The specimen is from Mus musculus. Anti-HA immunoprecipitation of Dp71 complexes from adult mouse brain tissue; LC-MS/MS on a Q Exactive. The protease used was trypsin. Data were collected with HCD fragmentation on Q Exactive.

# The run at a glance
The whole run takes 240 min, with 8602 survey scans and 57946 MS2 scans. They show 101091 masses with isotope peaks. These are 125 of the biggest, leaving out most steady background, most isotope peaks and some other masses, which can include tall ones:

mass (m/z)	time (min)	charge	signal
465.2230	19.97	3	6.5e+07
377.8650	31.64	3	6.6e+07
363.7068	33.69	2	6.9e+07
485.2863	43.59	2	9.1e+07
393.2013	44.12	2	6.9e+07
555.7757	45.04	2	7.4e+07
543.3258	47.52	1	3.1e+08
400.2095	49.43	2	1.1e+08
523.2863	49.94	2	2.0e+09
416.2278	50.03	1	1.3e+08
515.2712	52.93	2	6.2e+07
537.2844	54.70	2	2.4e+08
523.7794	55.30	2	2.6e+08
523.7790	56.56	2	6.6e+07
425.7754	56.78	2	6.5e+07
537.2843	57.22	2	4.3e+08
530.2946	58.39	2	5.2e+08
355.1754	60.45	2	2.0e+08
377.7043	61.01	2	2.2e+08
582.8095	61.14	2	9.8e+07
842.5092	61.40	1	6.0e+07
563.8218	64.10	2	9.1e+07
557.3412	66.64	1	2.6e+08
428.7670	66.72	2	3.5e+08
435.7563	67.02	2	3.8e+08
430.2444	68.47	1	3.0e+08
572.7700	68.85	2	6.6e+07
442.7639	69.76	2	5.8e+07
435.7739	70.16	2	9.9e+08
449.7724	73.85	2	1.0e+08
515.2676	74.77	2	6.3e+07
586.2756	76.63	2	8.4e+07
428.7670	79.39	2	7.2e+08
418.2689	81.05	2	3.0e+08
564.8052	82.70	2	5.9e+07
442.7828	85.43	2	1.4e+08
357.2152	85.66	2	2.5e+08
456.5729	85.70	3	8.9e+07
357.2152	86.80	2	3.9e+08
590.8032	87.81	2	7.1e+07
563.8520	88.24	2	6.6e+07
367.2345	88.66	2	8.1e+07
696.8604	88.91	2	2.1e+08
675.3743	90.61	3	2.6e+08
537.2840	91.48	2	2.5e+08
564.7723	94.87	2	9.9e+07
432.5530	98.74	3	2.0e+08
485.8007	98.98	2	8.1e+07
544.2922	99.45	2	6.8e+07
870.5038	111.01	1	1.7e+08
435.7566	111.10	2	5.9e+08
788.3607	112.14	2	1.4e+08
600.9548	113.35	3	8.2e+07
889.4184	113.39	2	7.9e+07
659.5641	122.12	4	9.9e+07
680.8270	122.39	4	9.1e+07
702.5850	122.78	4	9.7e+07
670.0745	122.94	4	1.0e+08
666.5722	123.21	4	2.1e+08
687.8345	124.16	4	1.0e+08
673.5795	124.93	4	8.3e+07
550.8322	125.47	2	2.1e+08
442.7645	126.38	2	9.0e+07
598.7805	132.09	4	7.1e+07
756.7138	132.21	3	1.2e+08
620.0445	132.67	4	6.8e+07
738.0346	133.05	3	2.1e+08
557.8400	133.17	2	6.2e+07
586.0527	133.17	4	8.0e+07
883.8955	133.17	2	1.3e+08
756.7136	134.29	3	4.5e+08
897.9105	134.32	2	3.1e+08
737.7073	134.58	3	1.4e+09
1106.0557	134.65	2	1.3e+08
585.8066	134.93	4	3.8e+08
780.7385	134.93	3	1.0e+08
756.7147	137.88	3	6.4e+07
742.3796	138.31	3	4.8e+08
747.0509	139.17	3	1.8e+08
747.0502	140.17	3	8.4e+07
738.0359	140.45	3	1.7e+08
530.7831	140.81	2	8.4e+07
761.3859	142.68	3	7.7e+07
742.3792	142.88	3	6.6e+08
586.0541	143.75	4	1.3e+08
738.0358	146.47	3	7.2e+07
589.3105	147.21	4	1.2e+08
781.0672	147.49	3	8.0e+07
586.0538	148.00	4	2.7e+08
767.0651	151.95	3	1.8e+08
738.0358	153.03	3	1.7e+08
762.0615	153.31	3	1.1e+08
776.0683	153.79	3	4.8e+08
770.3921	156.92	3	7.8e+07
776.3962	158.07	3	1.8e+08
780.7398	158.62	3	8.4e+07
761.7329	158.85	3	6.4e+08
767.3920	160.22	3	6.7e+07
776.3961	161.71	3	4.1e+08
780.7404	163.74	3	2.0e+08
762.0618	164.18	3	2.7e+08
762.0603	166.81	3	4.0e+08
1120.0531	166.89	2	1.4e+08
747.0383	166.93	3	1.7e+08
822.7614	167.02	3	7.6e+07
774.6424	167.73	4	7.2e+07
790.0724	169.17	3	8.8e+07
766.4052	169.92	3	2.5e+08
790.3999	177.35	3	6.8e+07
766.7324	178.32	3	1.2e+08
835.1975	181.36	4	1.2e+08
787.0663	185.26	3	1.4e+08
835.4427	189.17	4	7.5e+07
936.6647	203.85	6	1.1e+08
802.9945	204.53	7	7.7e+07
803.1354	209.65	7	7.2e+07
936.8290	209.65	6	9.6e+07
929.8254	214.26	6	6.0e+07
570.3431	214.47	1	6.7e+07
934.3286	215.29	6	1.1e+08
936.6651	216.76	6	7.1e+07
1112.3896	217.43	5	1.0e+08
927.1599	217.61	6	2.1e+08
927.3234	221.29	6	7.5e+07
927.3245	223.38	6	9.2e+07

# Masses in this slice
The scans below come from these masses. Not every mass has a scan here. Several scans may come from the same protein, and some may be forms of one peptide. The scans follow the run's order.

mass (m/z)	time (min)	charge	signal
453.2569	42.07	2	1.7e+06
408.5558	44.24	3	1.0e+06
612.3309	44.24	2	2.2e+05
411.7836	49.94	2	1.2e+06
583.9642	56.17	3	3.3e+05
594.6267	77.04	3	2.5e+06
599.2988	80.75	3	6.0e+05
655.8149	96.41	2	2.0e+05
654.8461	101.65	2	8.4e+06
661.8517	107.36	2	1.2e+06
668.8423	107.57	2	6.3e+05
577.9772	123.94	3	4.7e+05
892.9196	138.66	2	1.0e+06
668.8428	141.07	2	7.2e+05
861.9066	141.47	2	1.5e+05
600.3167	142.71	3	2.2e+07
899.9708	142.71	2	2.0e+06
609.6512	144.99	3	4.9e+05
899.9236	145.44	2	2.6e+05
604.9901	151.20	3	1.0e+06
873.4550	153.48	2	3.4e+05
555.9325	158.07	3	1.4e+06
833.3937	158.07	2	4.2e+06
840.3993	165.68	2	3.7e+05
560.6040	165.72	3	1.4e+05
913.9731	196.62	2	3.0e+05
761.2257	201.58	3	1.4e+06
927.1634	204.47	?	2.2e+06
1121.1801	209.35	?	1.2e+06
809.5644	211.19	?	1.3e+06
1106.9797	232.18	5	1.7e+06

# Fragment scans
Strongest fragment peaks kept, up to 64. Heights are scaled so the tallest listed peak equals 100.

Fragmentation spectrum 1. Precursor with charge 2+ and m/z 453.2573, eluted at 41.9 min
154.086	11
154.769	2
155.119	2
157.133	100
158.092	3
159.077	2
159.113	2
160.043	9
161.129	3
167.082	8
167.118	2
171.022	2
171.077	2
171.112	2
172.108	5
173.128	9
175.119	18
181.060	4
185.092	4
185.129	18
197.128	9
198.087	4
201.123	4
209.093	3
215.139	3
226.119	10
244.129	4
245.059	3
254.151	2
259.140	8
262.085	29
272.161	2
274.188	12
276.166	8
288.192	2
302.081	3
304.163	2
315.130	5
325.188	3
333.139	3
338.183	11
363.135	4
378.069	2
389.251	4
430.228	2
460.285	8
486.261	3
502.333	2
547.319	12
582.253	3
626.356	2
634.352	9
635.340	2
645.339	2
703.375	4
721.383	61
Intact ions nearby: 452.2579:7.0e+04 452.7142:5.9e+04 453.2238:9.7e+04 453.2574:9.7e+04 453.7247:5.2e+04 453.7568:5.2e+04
Peaks accounted for:
y2 276.166
y3 389.251
y4 460.285
y5 547.319
y6 634.352
y7 721.383
b2 185.129
b3 272.161
y1-17 172.108
y2-17 259.140
y7-18 703.375
b2-18 167.118
b3-18 254.151
a2 157.133
internal SA 159.077
internal IS-28 173.128
internal IS 201.123
internal SSSA 333.139
Candidates:
1. AISSSAISR[+14.0157] 70%
From: Cleavage and polyadenylation specificity factor subunit 6 (Cpsf6, Q6NVF9), if the peptide is right

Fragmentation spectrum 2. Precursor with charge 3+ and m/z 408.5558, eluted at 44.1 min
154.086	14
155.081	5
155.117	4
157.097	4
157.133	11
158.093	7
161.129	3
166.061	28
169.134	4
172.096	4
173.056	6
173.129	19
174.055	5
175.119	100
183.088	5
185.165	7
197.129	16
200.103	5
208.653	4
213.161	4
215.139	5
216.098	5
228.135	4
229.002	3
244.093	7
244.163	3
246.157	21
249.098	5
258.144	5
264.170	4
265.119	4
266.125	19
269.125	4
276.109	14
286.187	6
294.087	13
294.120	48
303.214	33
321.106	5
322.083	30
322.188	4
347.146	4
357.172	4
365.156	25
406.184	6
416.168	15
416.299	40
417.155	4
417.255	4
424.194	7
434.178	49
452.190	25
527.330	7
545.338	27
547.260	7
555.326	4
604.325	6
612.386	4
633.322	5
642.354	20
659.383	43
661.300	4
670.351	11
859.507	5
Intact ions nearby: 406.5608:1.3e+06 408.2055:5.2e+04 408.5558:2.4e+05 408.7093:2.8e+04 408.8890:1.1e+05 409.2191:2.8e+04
Peaks accounted for:
y1 175.119
y2 303.214
y3 416.299
y3(2+) 208.653
y4 545.338
y5 659.383
y7 859.507
b1 166.061
b2 294.120
b3 365.156
b4 452.190
y1-17 158.093
y2-17 286.187
y4-18 527.330
y4-18(2+) 264.170
y5-17 642.354
b2-18 276.109
b3-18 347.146
b4-18 434.178
b5-18 547.260
b6-18 661.300
a2 266.125
a4 424.194
internal QA 200.103
internal NE-28 216.098
internal IN 228.135
internal NE 244.093
Candidates:
1. [+27.9949]-HQASINELKR 90%
From: Band 4.1-like protein 1 (Epb41l1, Q9Z2H5)

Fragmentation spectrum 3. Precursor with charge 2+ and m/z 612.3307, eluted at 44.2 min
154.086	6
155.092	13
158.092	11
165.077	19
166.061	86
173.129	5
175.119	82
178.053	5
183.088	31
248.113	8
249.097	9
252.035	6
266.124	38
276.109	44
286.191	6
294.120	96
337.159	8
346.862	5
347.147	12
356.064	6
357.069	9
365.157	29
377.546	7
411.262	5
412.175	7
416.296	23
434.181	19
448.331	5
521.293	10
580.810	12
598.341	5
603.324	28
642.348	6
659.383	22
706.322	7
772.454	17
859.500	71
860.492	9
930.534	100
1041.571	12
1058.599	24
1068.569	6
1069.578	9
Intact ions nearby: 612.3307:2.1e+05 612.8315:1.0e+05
Same neutral mass as scan 2, at another charge and at about the same time. The peaks in common include that scan's b1, b2, b3, y1, y3, y5 and y7.
Peaks accounted for:
y1 175.119
y3 416.296
y5 659.383
y7 859.500
y8 930.534
y9 1058.599
b1 166.061
b2 294.120
b3 365.157
y1-17 158.092
y2-17 286.191
y9-17 1041.571
y9-17(2+) 521.293
b2-18 276.109
b3-18 347.147
b4-18 434.181
a2 266.124
a3 337.159
parent-18(2+) 603.324
Candidates:
1. [+27.9949]-HQASINELKR 90%
From: Band 4.1-like protein 1 (Epb41l1, Q9Z2H5)

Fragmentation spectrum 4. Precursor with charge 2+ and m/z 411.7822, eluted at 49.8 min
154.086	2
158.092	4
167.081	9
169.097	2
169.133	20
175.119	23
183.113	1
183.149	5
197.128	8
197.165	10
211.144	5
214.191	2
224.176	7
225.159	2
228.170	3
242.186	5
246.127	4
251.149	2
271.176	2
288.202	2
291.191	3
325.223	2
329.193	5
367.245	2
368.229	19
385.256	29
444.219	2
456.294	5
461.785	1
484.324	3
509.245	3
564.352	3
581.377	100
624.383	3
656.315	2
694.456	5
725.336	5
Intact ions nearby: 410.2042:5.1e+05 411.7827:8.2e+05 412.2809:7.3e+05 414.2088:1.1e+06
Peaks accounted for:
y1 175.119
y2 288.202
y3 385.256
y4 484.324
y5 581.377
y5(2+) 291.191
y6 694.456
b2 242.186
y1-17 158.092
y2-17 271.176
y3-18 367.245
y3-17 368.229
y5-17 564.352
b2-18 224.176
b2-17 225.159
b4-17(2+) 211.144
a2 214.191
internal PV-28 169.133
internal PV 197.128
Candidates:
1. KIPVPLR 99%
From: Eukaryotic translation initiation factor 2 subunit 3, Y-linked (Eif2s3y, Q9Z0N2)

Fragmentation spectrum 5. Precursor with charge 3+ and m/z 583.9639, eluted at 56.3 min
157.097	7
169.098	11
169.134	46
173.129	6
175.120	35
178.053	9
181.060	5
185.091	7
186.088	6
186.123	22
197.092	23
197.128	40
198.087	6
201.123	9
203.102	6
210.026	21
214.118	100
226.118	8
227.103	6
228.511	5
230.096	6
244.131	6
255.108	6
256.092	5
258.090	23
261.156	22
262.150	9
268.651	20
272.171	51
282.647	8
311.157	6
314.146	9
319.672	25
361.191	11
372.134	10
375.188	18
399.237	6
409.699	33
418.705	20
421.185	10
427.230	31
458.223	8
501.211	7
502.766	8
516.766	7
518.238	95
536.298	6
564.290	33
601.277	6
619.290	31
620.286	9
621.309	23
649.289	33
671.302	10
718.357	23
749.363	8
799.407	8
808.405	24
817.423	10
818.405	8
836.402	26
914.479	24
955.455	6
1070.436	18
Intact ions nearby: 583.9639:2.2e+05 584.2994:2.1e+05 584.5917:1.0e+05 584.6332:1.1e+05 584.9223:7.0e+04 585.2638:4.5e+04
Peaks accounted for:
y2 261.156
y3 421.185
y4 518.238
y5 619.290
y6 718.357
y7 817.423
y8 914.479
b2 314.146
b3 427.230
b3(2+) 214.118
b4 564.290
b4(2+) 282.647
b5 621.309
b5(2+) 311.157
b6 749.363
b6(2+) 375.188
b7 836.402
b7(2+) 418.705
b9(2+) 516.766
y2-17 244.131
y4-17 501.211
y5-18 601.277
y7-18 799.407
b7-18(2+) 409.699
b8-18(2+) 458.223
a3 399.237
a4 536.298
a7 808.405
internal SP-28 157.097
internal PV-28 169.134
internal VT-28 173.129
internal SP 185.091
internal GQ 186.088
internal PV 197.128
internal VT 201.123
internal PC[+57.0215]-28 230.096
internal PC[+57.0215] 258.090
internal PC[+57.0215]N 372.134
Candidates:
1. [+27.9949]-RELHGQSPVVTPC[+57.0215]NK 85%
From: Cleavage and polyadenylation specificity factor subunit 6 (Cpsf6, Q6NVF9)

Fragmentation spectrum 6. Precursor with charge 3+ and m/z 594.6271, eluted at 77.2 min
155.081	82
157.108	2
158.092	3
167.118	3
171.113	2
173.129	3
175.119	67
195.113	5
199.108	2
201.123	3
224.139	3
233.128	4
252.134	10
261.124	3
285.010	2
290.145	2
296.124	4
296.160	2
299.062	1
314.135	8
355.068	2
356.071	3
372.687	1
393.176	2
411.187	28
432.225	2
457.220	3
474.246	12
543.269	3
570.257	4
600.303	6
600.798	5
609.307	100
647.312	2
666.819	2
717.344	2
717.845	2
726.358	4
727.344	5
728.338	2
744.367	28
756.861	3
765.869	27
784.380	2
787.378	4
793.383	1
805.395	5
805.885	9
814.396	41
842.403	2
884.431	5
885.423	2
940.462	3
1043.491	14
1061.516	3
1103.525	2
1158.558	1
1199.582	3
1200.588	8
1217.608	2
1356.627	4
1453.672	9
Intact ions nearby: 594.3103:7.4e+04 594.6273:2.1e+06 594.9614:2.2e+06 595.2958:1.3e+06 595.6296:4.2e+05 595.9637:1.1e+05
Peaks accounted for:
y1 175.119
y2 290.145
y5 647.312
y6 744.367
y6(2+) 372.687
y10 1217.608
y10(2+) 609.307
y11(2+) 666.819
y12(2+) 717.344
y13(2+) 765.869
y14(2+) 814.396
y14(3+) 543.269
b2 155.081
b3 252.134
y1-18 157.108
y1-17 158.092
y6-18 726.358
y6-17 727.344
y8-17 940.462
y9-17 1103.525
y10-17 1200.588
y10-18(2+) 600.303
y10-17(2+) 600.798
y13-18(2+) 756.861
y14-18(2+) 805.395
y14-17(2+) 805.885
b5-18 432.225
a3 224.139
internal PP-28 167.118
internal PT-28 171.113
internal PP 195.113
internal PT 199.108
internal PY-28 233.128
internal PY 261.124
internal PTD-18 296.124
internal PPT 296.160
internal PTD 314.135
internal PPTD 411.187
internal PYGR 474.246
internal PPPYD 570.257
y12(2+) iso1 717.845
Candidates:
1. GPPPTDPYGRPPPYDR 99%
From: Cleavage and polyadenylation specificity factor subunit 6 (Cpsf6, Q6NVF9)

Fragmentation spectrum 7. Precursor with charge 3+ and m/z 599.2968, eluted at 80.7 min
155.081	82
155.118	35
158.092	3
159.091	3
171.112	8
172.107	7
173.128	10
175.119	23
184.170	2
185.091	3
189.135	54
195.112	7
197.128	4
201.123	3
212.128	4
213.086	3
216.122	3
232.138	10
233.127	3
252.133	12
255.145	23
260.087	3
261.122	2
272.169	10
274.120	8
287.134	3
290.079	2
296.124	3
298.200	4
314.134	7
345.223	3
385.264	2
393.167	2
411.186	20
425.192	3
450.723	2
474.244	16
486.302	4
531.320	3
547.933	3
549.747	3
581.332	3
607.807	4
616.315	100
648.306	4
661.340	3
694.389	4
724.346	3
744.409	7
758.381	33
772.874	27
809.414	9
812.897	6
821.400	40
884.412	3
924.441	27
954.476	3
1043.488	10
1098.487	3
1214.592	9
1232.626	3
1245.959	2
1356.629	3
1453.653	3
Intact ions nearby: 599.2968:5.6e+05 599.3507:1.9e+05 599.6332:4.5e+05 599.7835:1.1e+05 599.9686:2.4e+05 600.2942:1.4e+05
Against scan 6, this peptide measures about 14.01 Da heavier. Shared peaks include scan 6's b2, b3 and y1. Shifted by that mass, divided by the ion's charge: that scan's y6 to 758.381, y10(2+) to 616.315, y12(2+) to 724.346, y13(2+) to 772.874, y14(2+) to 821.400.
Peaks accounted for:
y1 175.119
y5 661.340
y6 758.381
y10(2+) 616.315
y12(2+) 724.346
y13(2+) 772.874
y14(2+) 821.400
b2 155.081
b3 252.133
b12 1232.626
y1-17 158.092
y2-17 287.134
y8-17 954.476
y14-17(2+) 812.897
b12-18 1214.592
b12-18(2+) 607.807
internal DP-28 185.091
internal PP 195.112
internal DP 213.086
internal PY-28 233.127
internal PY 261.122
internal PTD-18 296.124
internal PTD 314.134
internal PPTD 411.186
internal PYGR 474.244
Candidates:
1. GPPPTDPYGRPPPYD[+14.0157]R 60%
2. GPPPTDPYGRPPPYDR[+14.0157] 25%
Positional isomers that this scan does not fully resolve.
From: Cleavage and polyadenylation specificity factor subunit 6 (Cpsf6, Q6NVF9)

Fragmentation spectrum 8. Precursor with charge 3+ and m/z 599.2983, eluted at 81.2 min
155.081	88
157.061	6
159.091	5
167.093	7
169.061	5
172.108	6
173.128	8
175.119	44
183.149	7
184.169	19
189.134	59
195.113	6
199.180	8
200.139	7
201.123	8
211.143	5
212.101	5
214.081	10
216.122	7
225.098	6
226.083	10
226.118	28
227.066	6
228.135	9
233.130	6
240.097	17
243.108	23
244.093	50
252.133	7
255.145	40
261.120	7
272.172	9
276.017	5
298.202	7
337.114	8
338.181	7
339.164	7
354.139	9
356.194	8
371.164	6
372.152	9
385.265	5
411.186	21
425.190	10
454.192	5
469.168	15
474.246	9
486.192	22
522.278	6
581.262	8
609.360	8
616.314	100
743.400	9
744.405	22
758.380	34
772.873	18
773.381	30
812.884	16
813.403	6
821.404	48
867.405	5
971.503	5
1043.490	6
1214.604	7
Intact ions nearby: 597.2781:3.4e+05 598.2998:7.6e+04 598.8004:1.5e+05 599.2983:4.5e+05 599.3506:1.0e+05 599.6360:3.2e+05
Peaks accounted for:
y1 189.134
y6 758.380
y8 971.503
y10(2+) 616.314
y13(2+) 772.873
y14(2+) 821.404
b2 155.081
b3 252.133
y1-17 172.108
y14-17(2+) 812.884
internal PPTD 411.186
internal PYGR 474.246
y13(2+) iso1 773.381
Candidates:
1. GPPPTDPYGRPPPYDR[+14.0157] 30%
2. GPPPTDPYGRPPPYD[+14.0157]R 10%
Positional isomers that this scan does not fully resolve.
From: Cleavage and polyadenylation specificity factor subunit 6 (Cpsf6, Q6NVF9), if the peptide is right

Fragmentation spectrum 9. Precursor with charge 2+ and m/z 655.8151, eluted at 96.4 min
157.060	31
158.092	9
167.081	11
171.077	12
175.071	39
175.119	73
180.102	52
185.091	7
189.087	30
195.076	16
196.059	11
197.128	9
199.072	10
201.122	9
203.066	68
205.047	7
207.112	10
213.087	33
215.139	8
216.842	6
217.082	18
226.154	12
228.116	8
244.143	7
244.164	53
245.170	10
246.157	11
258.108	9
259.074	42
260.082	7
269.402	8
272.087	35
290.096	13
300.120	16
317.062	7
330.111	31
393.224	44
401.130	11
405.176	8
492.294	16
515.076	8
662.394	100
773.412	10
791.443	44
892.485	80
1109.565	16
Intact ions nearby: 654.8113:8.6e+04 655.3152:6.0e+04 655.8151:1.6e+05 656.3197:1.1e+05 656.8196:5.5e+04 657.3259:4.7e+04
Peaks accounted for:
y1 175.119
y2 246.157
y3 393.224
y4 492.294
y6 662.394
y7 791.443
y8 892.485
b2 203.066
b3 290.096
y1-17 158.092
b3-18 272.087
b4-18 401.130
a2 175.071
internal SE-28 189.087
internal SE-18 199.072
internal SE 217.082
Candidates:
1. SDSETEGLVFAR 99%
From: a variant or close relative of Band 4.1-like protein 1 (Epb41l1, Q9Z2H5)

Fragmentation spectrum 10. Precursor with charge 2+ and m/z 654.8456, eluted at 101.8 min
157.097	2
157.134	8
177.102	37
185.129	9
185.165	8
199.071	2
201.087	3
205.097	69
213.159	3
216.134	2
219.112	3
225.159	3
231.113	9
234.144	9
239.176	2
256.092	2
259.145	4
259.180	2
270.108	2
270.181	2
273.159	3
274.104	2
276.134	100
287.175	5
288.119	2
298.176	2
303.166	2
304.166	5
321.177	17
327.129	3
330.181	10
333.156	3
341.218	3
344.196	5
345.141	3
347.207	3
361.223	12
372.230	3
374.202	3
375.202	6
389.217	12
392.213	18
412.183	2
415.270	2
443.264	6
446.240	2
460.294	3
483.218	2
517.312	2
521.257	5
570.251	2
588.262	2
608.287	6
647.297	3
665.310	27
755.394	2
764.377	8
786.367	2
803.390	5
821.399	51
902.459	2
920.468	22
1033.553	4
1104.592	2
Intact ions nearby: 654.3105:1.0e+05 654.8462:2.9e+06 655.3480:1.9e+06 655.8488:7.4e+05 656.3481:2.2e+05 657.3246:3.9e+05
Peaks accounted for:
y2 234.144
y3 321.177
y4 392.213
y5 521.257
y6 608.287
y7 665.310
y7(2+) 333.156
y8 764.377
y9 821.399
y10 920.468
y11 1033.553
y12 1104.592
b2 205.097
b3 276.134
b4 389.217
y2-18 216.134
y3-18 303.166
y4-18 374.202
y7-18 647.297
y9-18 803.390
y10-18 902.459
a2 177.102
a4 361.223
internal VG 157.097
internal AL-28 157.134
internal AL 185.129
internal LV-28 185.165
internal EA 201.087
internal LV 213.159
internal FA 219.112
internal GSE-18 256.092
internal SEA-18 270.108
internal LVG 270.181
internal GSE 274.104
internal SEA 288.119
internal ALVG 341.218
internal GSEA 345.141
Candidates:
1. GFALVGVGSEASSK 99%
From: Cleavage and polyadenylation specificity factor subunit 6 (Cpsf6, Q6NVF9)

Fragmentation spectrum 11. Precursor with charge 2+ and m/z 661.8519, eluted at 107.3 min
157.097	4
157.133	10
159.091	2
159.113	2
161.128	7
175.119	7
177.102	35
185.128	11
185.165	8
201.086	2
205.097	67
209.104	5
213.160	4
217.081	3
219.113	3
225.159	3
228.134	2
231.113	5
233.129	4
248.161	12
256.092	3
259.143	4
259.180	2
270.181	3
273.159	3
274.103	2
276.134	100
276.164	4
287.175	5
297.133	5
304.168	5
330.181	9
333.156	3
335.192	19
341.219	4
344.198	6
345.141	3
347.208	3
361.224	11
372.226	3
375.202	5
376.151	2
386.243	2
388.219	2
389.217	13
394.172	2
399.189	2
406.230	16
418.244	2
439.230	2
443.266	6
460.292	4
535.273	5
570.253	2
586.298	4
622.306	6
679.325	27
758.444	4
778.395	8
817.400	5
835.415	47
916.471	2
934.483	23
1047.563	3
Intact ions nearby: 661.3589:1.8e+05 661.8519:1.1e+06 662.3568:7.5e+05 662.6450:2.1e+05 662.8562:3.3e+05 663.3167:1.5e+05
Peaks accounted for: -
Candidates: not identified

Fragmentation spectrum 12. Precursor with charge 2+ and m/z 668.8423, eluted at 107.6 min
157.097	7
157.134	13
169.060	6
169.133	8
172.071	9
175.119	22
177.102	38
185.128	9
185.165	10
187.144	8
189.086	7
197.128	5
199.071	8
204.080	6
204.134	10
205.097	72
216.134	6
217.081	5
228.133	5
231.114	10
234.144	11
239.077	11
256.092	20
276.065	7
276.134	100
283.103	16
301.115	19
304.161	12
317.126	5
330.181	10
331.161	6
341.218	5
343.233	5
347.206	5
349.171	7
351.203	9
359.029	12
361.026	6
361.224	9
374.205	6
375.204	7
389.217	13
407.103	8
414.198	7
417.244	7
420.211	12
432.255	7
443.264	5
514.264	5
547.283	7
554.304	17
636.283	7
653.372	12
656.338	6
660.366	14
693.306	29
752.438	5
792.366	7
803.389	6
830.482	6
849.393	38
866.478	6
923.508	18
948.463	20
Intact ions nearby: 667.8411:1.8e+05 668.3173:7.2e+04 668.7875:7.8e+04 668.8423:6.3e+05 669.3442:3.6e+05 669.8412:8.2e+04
Compared with scan 10, this peptide measures about 27.99 Da heavier. Recurring here: scan 10's b2, b3, b4 and y2. Moved by the same mass: scan 10's y3 to 349.171, y4 to 420.211, y6 to 636.283, y7 to 693.306, y8 to 792.366.
Peaks accounted for:
y2 234.144
y3 349.171
y4 420.211
y6 636.283
y7 693.306
y8 792.366
y9 849.393
y10 948.463
b2 205.097
b3 276.134
b4 389.217
y2-18 216.134
y3-18 331.161
a2 177.102
a4 361.224
internal VG 157.097
internal AL-28 157.134
internal AL 185.128
internal SE-28 189.086
internal SE-18 199.071
internal SE 217.081
internal ALVG 341.218
Candidates:
1. GFALVGVGSEAS[+27.9949]SK 85%
From: Cleavage and polyadenylation specificity factor subunit 6 (Cpsf6, Q6NVF9)

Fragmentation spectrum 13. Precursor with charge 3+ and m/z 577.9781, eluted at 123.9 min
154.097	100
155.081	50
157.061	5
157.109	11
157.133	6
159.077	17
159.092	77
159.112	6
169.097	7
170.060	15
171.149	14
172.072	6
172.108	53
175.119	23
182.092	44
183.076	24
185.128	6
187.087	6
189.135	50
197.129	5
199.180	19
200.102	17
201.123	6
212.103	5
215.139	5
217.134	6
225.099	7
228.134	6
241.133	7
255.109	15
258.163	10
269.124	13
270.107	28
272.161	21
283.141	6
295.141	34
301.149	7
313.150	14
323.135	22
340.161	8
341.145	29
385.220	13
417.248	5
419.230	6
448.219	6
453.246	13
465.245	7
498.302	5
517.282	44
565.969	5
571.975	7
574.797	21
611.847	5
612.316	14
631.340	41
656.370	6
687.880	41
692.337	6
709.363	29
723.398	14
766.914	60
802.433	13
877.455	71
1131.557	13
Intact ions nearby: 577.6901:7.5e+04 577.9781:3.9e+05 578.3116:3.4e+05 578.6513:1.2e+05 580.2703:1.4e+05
Peaks accounted for:
y1 189.135
y3 465.245
y4 612.316
y5 709.363
y7 877.455
y8(2+) 517.282
y9(2+) 574.797
y10(2+) 631.340
y11(2+) 687.880
y12(2+) 723.398
y13(2+) 766.914
y14(2+) 802.433
b2 200.102
y2-17 301.149
y3-17 448.219
y5-17 692.337
y9-17 1131.557
b2-18 182.092
b2-17 183.076
b3-18 269.124
b3-17 270.107
b4-18 340.161
b4-17 341.145
b5-18 453.246
b8-18(2+) 419.230
a2 172.108
parent-18(3+) 571.975
internal AL-28 157.133
internal AS 159.077
internal PA 169.097
internal AL 185.128
internal SAL 272.161
internal IDR 385.220
internal LIDR 498.302
Candidates:
1. QASALIDRPAPFFER[+14.0157] 65%
2. QASALIDRPAPFFE[+14.0157]R 25%
Positional isomers that this scan does not fully resolve.
From: Band 4.1-like protein 1 (Epb41l1, Q9Z2H5)

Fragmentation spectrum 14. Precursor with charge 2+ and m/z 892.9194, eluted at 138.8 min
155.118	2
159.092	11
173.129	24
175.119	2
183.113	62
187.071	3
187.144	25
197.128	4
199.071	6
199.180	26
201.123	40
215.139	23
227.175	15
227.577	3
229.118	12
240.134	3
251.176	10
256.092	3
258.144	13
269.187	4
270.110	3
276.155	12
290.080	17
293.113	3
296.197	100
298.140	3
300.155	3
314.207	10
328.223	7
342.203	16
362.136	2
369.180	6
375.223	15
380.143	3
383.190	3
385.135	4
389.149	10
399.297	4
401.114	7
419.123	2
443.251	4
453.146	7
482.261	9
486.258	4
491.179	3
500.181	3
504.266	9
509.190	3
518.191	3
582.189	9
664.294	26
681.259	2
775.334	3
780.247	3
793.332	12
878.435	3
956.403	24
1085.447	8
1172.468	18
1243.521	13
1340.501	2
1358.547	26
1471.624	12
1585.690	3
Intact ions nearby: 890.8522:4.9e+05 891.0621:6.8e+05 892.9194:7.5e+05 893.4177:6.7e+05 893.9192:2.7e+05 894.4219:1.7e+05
Peaks accounted for:
y2 276.155
y3 375.223
y4 504.266
y5 664.294
y6 793.332
y7 956.403
y8 1085.447
y9 1172.468
y10 1243.521
y11 1358.547
y12 1471.624
b2 201.123
b3 314.207
y2-18 258.144
y4-18 486.258
y6-18 775.334
b2-18 183.113
b3-18 296.197
a2 173.129
internal DA 187.071
internal TL-28 187.144
internal TL-18 197.128
internal LL-28 199.180
internal TL 215.139
internal LL 227.175
internal LD 229.118
internal EC[+57.0215] 290.080
internal EY 293.113
internal LDA 300.155
internal TLL 328.223
internal LLD 342.203
internal SEY-18 362.136
internal SEY 380.143
internal C[+57.0215]EV 389.149
internal EC[+57.0215]E-18 401.114
internal EC[+57.0215]E 419.123
internal TLLD 443.251
internal YEC[+57.0215] 453.146
internal SEYE 509.190
internal EC[+57.0215]EV 518.191
internal EYEC[+57.0215] 582.189
Candidates:
1. VTLLDASEYEC[+57.0215]EVEK 99%
From: Band 4.1-like protein 1 (Epb41l1, Q9Z2H5)

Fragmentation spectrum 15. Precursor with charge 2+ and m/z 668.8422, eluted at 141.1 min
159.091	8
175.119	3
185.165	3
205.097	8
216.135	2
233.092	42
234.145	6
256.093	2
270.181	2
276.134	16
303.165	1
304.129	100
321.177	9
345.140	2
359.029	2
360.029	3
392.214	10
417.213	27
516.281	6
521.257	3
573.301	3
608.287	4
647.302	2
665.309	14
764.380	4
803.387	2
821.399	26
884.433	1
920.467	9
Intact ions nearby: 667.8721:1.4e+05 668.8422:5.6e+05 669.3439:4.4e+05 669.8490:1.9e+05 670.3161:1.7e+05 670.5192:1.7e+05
Against scan 10, the neutral mass is about 27.99 Da heavier. The peaks in common include scan 10's y3, y4, y5, y6, y7, y8, y9 and y10. Moved by the same mass: that scan's b2 to 233.092, b3 to 304.129, b4 to 417.213.
Peaks accounted for:
y2 234.145
y3 321.177
y4 392.214
y5 521.257
y6 608.287
y7 665.309
y8 764.380
y9 821.399
y10 920.467
b2 233.092
b3 304.129
b4 417.213
b5 516.281
b6 573.301
y2-18 216.135
y3-18 303.165
y7-18 647.302
y9-18 803.387
a2 205.097
a3 276.134
internal LVG 270.181
internal GSEA 345.140
Candidates:
1. [+27.9949]-GFALVGVGSEASSK 90%
From: Cleavage and polyadenylation specificity factor subunit 6 (Cpsf6, Q6NVF9)

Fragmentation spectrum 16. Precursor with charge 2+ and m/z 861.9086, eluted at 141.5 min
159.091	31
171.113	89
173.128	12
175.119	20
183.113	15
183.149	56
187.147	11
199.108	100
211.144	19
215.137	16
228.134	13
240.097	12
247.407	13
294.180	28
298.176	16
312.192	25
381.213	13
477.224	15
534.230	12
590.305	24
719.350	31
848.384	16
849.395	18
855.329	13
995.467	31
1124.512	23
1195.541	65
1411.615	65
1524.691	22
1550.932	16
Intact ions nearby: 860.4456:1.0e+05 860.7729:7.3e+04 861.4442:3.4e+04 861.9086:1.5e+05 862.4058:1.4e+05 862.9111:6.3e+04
Peaks accounted for:
y1 175.119
y3 477.224
y4 590.305
y5 719.350
y7 995.467
y8 1124.512
y9 1195.541
y11 1411.615
y12 1524.691
b2 199.108
b3 312.192
b3-18 294.180
b4-18 381.213
a2 171.113
internal PL-28 183.149
internal PL 211.144
internal PLS 298.176
Candidates:
1. TPLSEAEFEEIM[+57.0215]NR 70%
From: Cleavage and polyadenylation specificity factor subunit 6 (Cpsf6, Q6NVF9), if the peptide is right

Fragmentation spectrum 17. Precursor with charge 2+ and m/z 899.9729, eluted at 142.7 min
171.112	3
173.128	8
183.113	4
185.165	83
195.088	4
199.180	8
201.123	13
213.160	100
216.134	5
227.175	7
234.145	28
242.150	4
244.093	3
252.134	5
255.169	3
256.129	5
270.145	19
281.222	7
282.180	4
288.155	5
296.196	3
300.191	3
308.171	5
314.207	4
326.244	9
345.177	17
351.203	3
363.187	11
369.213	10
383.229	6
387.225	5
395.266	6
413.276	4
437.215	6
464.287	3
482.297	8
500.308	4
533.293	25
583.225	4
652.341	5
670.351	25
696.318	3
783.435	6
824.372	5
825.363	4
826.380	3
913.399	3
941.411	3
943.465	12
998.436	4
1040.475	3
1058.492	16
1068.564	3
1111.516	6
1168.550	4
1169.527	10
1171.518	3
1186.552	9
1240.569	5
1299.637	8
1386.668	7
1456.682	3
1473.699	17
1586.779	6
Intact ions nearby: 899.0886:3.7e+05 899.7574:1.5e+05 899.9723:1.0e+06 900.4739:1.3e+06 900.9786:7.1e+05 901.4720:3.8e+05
Peaks accounted for:
y2 234.145
y3 363.187
y5 533.293
y6 670.351
y7 783.435
y8 943.465
y9 1058.492
y10 1186.552
y11 1299.637
y12 1386.668
y13 1473.699
y14 1586.779
b2 213.160
b3 326.244
b4 413.276
b5 500.308
y2-18 216.134
y3-18 345.177
y6-18 652.341
y9-18 1040.475
y10-18 1168.550
y10-17 1169.527
y13-17 1456.682
b4-18 395.266
b5-18 482.297
a2 185.165
internal GI 171.112
internal IS-28 173.128
internal IS-18 183.113
internal HG 195.088
internal LI-28 199.180
internal IS 201.123
internal LI 227.175
internal LQ 242.150
internal QD 244.093
internal ISS-18 270.145
internal ISS 288.155
internal LIS-18 296.196
internal LHG 308.171
internal LIS 314.207
internal HGIE 437.215
Candidates:
1. VLISSLQDC[+57.0215]LHGIESK 99%
From: Cleavage and polyadenylation specificity factor subunit 6 (Cpsf6, Q6NVF9)

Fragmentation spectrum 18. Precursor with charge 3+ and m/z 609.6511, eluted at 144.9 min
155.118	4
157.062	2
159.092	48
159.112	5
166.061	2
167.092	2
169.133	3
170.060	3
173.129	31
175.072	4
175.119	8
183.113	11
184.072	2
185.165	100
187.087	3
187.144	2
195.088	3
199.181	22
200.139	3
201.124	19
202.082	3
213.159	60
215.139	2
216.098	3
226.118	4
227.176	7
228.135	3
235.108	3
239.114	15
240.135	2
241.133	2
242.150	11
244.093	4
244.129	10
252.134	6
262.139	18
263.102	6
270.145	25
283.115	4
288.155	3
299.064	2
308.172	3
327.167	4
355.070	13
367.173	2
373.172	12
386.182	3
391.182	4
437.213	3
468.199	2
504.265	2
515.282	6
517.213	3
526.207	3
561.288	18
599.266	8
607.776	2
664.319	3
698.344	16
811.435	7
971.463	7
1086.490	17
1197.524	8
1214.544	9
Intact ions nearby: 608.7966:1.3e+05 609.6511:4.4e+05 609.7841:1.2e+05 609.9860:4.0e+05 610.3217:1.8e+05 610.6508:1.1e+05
Compared with scan 17, this peptide measures about 28.00 Da heavier. Shared peaks include that scan's b2. Moved by the same mass: that scan's y2 to 262.139, y3 to 391.182, y5 to 561.288, y6 to 698.344, y7 to 811.435.
Peaks accounted for:
y2 262.139
y3 391.182
y4 504.265
y5 561.288
y6 698.344
y7 811.435
y8 971.463
y9 1086.490
y10 1214.544
y10(2+) 607.776
y11(2+) 664.319
b2 213.159
y2-18 244.129
y3-18 373.172
y3-18(2+) 187.087
y10-17 1197.524
y10-17(2+) 599.266
a2 185.165
internal SS-18 157.062
internal HG-28 167.092
internal IS-28 173.129
internal SS 175.072
internal IS-18 183.113
internal HG 195.088
internal LI-28 199.181
internal IS 201.124
internal QD-28 216.098
internal LI 227.176
internal LQ 242.150
internal QD 244.093
internal ISS-18 270.145
internal ISS 288.155
internal LHG 308.172
internal HGIE 437.213
internal C[+57.0215]LHG 468.199
internal DC[+57.0215]LH 526.207
Candidates:
1. VLISSLQDC[+57.0215]LHGIES[+27.9949]K 90%
From: Cleavage and polyadenylation specificity factor subunit 6 (Cpsf6, Q6NVF9)

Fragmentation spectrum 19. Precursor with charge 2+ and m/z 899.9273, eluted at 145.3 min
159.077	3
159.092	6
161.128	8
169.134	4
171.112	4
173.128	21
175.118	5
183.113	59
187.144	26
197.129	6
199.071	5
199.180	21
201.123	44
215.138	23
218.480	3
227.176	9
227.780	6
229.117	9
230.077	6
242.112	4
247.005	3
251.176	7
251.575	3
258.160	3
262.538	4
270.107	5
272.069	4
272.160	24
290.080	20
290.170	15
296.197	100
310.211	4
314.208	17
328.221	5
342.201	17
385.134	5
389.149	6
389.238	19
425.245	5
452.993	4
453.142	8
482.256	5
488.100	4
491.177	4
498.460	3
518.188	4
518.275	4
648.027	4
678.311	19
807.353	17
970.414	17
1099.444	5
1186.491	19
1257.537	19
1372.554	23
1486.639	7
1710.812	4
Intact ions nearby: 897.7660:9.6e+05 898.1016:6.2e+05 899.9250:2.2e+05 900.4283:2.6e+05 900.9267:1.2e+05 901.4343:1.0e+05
Peaks accounted for:
y1 161.128
y2 290.170
y3 389.238
y4 518.275
y5 678.311
y6 807.353
y7 970.414
y9 1186.491
y10 1257.537
y11 1372.554
b2 201.123
b3 314.208
y2-18 272.160
b2-18 183.113
b3-18 296.197
a2 173.128
internal AS 159.077
internal TL-28 187.144
internal TL-18 197.129
internal LL-28 199.180
internal TL 215.138
internal LL 227.176
internal LD 229.117
internal EC[+57.0215]-18 272.069
internal EC[+57.0215] 290.080
internal TLL-18 310.211
internal TLL 328.221
internal LLD 342.201
internal C[+57.0215]EV 389.149
internal YEC[+57.0215] 453.142
internal EC[+57.0215]EV 518.188
Candidates:
1. VTLLDASEYEC[+57.0215]EVEK[+14.0157] 45%
2. VTLLDASEYEC[+57.0215]EVE[+14.0157]K 40%
Positional isomers that this scan does not fully resolve.
From: Band 4.1-like protein 1 (Epb41l1, Q9Z2H5)

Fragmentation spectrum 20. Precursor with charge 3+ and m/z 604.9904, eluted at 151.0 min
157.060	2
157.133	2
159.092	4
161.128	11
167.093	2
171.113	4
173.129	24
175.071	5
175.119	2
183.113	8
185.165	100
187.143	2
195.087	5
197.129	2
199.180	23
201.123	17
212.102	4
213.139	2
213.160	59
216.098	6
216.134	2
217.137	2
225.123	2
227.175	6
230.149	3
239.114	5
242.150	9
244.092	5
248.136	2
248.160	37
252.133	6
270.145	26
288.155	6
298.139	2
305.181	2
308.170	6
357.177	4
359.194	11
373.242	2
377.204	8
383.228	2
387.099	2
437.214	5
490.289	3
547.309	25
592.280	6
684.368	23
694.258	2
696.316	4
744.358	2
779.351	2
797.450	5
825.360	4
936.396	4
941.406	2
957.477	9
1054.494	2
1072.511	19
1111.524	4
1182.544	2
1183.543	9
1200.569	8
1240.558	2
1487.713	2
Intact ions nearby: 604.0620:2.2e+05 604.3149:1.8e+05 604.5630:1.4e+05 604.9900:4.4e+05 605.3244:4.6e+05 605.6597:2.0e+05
Peaks accounted for: -
Candidates: no reliable match

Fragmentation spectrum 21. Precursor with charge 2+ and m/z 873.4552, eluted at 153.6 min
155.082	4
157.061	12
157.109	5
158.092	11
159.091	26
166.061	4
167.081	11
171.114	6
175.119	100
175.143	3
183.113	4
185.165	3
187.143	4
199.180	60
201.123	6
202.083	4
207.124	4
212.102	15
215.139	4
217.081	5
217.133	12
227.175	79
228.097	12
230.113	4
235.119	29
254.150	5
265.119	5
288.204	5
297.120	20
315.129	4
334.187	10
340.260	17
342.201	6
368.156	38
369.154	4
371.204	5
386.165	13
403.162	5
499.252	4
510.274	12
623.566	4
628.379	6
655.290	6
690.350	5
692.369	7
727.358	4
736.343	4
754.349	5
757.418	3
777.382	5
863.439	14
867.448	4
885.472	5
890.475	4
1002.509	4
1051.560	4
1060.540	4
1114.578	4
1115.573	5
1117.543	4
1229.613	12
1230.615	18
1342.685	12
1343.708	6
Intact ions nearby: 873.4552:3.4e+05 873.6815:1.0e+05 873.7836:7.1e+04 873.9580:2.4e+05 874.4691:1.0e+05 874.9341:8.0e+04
Peaks accounted for:
y1 175.119
y7 863.439
y8(2+) 510.274
b1 157.061
b2 228.097
b3 315.129
b4 386.165
b5 499.252
b7 727.358
b10 1051.560
y1-18 157.109
y1-17 158.092
y8-17 1002.509
y9-17 1117.543
y10-17 1230.615
y11-17 1343.708
b3-18 297.120
b4-18 368.156
internal ASA-18 212.102
internal ASA 230.113
internal LID 342.201
Candidates:
1. [+27.9949]-QASALIDRPAPFFER 90%
From: Band 4.1-like protein 1 (Epb41l1, Q9Z2H5)

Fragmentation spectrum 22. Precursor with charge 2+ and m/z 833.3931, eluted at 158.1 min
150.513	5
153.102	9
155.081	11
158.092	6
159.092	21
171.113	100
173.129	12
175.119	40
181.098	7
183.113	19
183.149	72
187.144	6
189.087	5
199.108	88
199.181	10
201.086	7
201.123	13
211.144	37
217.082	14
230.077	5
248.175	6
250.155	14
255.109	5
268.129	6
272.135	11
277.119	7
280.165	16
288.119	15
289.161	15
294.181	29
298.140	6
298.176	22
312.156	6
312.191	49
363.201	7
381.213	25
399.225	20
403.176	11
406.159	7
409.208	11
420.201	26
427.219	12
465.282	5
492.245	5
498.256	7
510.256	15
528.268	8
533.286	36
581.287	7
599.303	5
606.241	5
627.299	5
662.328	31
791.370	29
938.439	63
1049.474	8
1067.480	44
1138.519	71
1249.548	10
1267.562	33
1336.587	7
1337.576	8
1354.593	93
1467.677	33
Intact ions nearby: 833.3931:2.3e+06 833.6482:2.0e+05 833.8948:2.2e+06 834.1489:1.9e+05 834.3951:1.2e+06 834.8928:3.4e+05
Peaks accounted for:
y1 175.119
y2 289.161
y3 420.201
y4 533.286
y5 662.328
y6 791.370
y7 938.439
y8 1067.480
y9 1138.519
y10 1267.562
y11 1354.593
y12 1467.677
b2 199.108
b3 312.191
b4 399.225
b5 528.268
b6 599.303
y1-17 158.092
y2-17 272.135
y3-17 403.176
y8-18 1049.474
y10-18 1249.548
y11-18 1336.587
y11-17 1337.576
b2-18 181.098
b3-18 294.181
b4-18 381.213
b5-18 510.256
b6-18 581.287
a2 171.113
internal LS-28 173.129
internal LS-18 183.113
internal PL-28 183.149
internal SE-28 189.087
internal EA 201.086
internal LS 201.123
internal PL 211.144
internal SE 217.082
internal EF 277.119
internal PLS-18 280.165
internal SEA 288.119
internal PLS 298.176
internal EFE 406.159
internal PLSE 427.219
internal PLSEA 498.256
internal PLSEAE 627.299
Candidates:
1. TPLSEAEFEEIMNR 99%
From: Cleavage and polyadenylation specificity factor subunit 6 (Cpsf6, Q6NVF9)

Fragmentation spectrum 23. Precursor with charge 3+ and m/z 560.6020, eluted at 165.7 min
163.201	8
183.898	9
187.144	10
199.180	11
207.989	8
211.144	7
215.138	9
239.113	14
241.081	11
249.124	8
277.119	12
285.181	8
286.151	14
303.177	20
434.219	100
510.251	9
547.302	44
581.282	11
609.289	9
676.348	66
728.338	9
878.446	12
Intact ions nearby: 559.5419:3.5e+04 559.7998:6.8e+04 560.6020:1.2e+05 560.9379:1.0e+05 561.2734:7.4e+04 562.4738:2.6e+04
Peaks accounted for:
y2 303.177
y3 434.219
y4 547.302
y5 676.348
b7 728.338
y2-17 286.151
b5-18 510.251
b6-18 581.282
internal PL 211.144
internal EF-28 249.124
internal EF 277.119
Candidates:
1. TPLSEAEFEEIMNR[+14.0157] 40%
From: Cleavage and polyadenylation specificity factor subunit 6 (Cpsf6, Q6NVF9), if the peptide is right

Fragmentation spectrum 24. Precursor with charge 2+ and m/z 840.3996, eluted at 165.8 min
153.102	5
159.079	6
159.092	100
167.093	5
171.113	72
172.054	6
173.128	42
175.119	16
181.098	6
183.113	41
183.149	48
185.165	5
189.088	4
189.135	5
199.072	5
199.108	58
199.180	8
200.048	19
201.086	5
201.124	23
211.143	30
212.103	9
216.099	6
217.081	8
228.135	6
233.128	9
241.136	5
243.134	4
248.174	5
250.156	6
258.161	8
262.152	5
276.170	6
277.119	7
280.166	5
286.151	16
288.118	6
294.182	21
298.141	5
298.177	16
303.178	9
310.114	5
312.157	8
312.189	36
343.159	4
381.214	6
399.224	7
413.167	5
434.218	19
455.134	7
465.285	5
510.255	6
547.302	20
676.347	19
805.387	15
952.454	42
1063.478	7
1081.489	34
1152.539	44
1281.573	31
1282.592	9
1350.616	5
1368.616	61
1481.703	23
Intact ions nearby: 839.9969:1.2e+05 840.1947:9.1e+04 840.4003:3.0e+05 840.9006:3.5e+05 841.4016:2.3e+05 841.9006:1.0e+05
Against scan 22, this peptide measures about 14.01 Da heavier. The peaks in common include that scan's b2, b3 and b4. Shifted by that mass: that scan's y1 to 189.135, y2 to 303.178, y3 to 434.218, y4 to 547.302, y5 to 676.347.
Peaks accounted for:
y1 189.135
y2 303.178
y3 434.218
y4 547.302
y5 676.347
y6 805.387
y7 952.454
y8 1081.489
y9 1152.539
y10 1281.573
y11 1368.616
y12 1481.703
b2 199.108
b3 312.189
b4 399.224
y2-17 286.151
y8-18 1063.478
y11-18 1350.616
b2-18 181.098
b3-18 294.182
b4-18 381.214
b5-18 510.255
a2 171.113
internal LS-28 173.128
internal LS-18 183.113
internal PL-28 183.149
internal SE-28 189.088
internal SE-18 199.072
internal EA 201.086
internal LS 201.124
internal PL 211.143
internal SE 217.081
internal EI 243.134
internal EF 277.119
internal PLS-18 280.166
internal SEA 288.118
internal PLS 298.177
Candidates:
1. TPLSEAEFEEIMNR[+14.0157] 85%
From: Cleavage and polyadenylation specificity factor subunit 6 (Cpsf6, Q6NVF9)

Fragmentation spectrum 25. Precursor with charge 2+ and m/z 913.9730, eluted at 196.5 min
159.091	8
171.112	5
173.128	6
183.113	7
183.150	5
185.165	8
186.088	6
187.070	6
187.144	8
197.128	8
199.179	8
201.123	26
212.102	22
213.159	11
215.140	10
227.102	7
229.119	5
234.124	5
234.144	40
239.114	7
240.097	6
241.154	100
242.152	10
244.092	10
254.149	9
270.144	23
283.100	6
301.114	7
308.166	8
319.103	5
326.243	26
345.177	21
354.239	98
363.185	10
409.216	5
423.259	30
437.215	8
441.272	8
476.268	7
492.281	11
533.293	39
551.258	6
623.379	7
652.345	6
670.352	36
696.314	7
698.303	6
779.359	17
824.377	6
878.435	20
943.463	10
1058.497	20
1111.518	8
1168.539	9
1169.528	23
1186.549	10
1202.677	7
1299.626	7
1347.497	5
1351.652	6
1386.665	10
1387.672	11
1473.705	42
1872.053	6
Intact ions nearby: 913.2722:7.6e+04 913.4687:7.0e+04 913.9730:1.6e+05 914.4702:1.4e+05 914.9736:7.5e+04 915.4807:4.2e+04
Relative to scan 17, this peptide measures about 28.00 Da heavier. Shared peaks include that scan's y5, y6, y8, y9, y10, y11, y12 and y13. Moved by the same mass: that scan's b2 to 241.154, b3 to 354.239, b4 to 441.272.
Peaks accounted for:
y2 234.144
y3 363.185
y4 476.268
y5 533.293
y6 670.352
y8 943.463
y9 1058.497
y10 1186.549
y11 1299.626
y12 1386.665
y13 1473.705
b2 241.154
b3 354.239
b4 441.272
b12 1351.652
y3-18 345.177
y6-18 652.345
y10-18 1168.539
y10-17 1169.528
b4-18 423.259
b6-18 623.379
a2 213.159
a3 326.243
internal GI 171.112
internal IS-28 173.128
internal IS-18 183.113
internal IS 201.123
internal QD 244.092
internal HGIE 437.215
y12 iso1 1387.672
Candidates:
1. [+27.9949]-VLISSLQDC[+57.0215]LHGIESK 90%
From: Cleavage and polyadenylation specificity factor subunit 6 (Cpsf6, Q6NVF9)

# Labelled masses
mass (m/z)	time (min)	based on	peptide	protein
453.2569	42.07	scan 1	AISSSAISR[+14.0157] (uncertain)	Cpsf6, if the peptide is right
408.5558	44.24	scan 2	[+27.9949]-HQASINELKR	Epb41l1
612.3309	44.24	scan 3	[+27.9949]-HQASINELKR	Epb41l1
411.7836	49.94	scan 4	KIPVPLR	Eif2s3y
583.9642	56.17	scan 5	[+27.9949]-RELHGQSPVVTPC[+57.0215]NK	Cpsf6
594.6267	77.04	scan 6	GPPPTDPYGRPPPYDR	Cpsf6
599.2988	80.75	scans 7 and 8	GPPPTDPYGRPPPYD[+14.0157]R (site uncertain)	Cpsf6
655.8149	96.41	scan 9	SDSETEGLVFAR	a variant or close relative of Epb41l1
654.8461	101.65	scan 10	GFALVGVGSEASSK	Cpsf6
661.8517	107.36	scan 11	unassigned	-
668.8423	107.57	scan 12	GFALVGVGSEAS[+27.9949]SK	Cpsf6
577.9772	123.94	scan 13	QASALIDRPAPFFER[+14.0157] (site uncertain)	Epb41l1
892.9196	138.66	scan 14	VTLLDASEYEC[+57.0215]EVEK	Epb41l1
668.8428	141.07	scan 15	[+27.9949]-GFALVGVGSEASSK	Cpsf6
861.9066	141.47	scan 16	TPLSEAEFEEIM[+57.0215]NR (uncertain)	Cpsf6, if the peptide is right
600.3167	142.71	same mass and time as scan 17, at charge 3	VLISSLQDC[+57.0215]LHGIESK	Cpsf6
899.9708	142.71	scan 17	VLISSLQDC[+57.0215]LHGIESK	Cpsf6
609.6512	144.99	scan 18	VLISSLQDC[+57.0215]LHGIES[+27.9949]K	Cpsf6
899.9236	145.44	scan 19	VTLLDASEYEC[+57.0215]EVEK[+14.0157] (site uncertain)	Epb41l1
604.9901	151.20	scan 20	unassigned	-
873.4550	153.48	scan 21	[+27.9949]-QASALIDRPAPFFER	Epb41l1
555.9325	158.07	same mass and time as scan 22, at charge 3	TPLSEAEFEEIMNR	Cpsf6
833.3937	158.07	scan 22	TPLSEAEFEEIMNR	Cpsf6
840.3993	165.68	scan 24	TPLSEAEFEEIMNR[+14.0157]	Cpsf6
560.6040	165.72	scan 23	TPLSEAEFEEIMNR[+14.0157] (only a guess)	Cpsf6, if the peptide is right
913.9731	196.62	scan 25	[+27.9949]-VLISSLQDC[+57.0215]LHGIESK	Cpsf6
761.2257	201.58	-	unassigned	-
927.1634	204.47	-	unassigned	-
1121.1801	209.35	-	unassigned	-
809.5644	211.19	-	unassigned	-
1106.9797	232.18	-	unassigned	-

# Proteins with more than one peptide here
- Scans 2, 3, 9, 13, 14, 19 and 21: 4 peptides of Band 4.1-like protein 1 (Epb41l1, Q9Z2H5) or of its close relatives.
- Scans 5, 6, 7, 10, 12, 15, 17, 18, 22, 24 and 25: 5 peptides of Cleavage and polyadenylation specificity factor subunit 6 (Cpsf6, Q6NVF9). These scans cover residues 125-138, 147-161, 377-392, 407-420 and 468-483 of its 551 residues. Scans 1, 8, 16 and 23 may belong here too.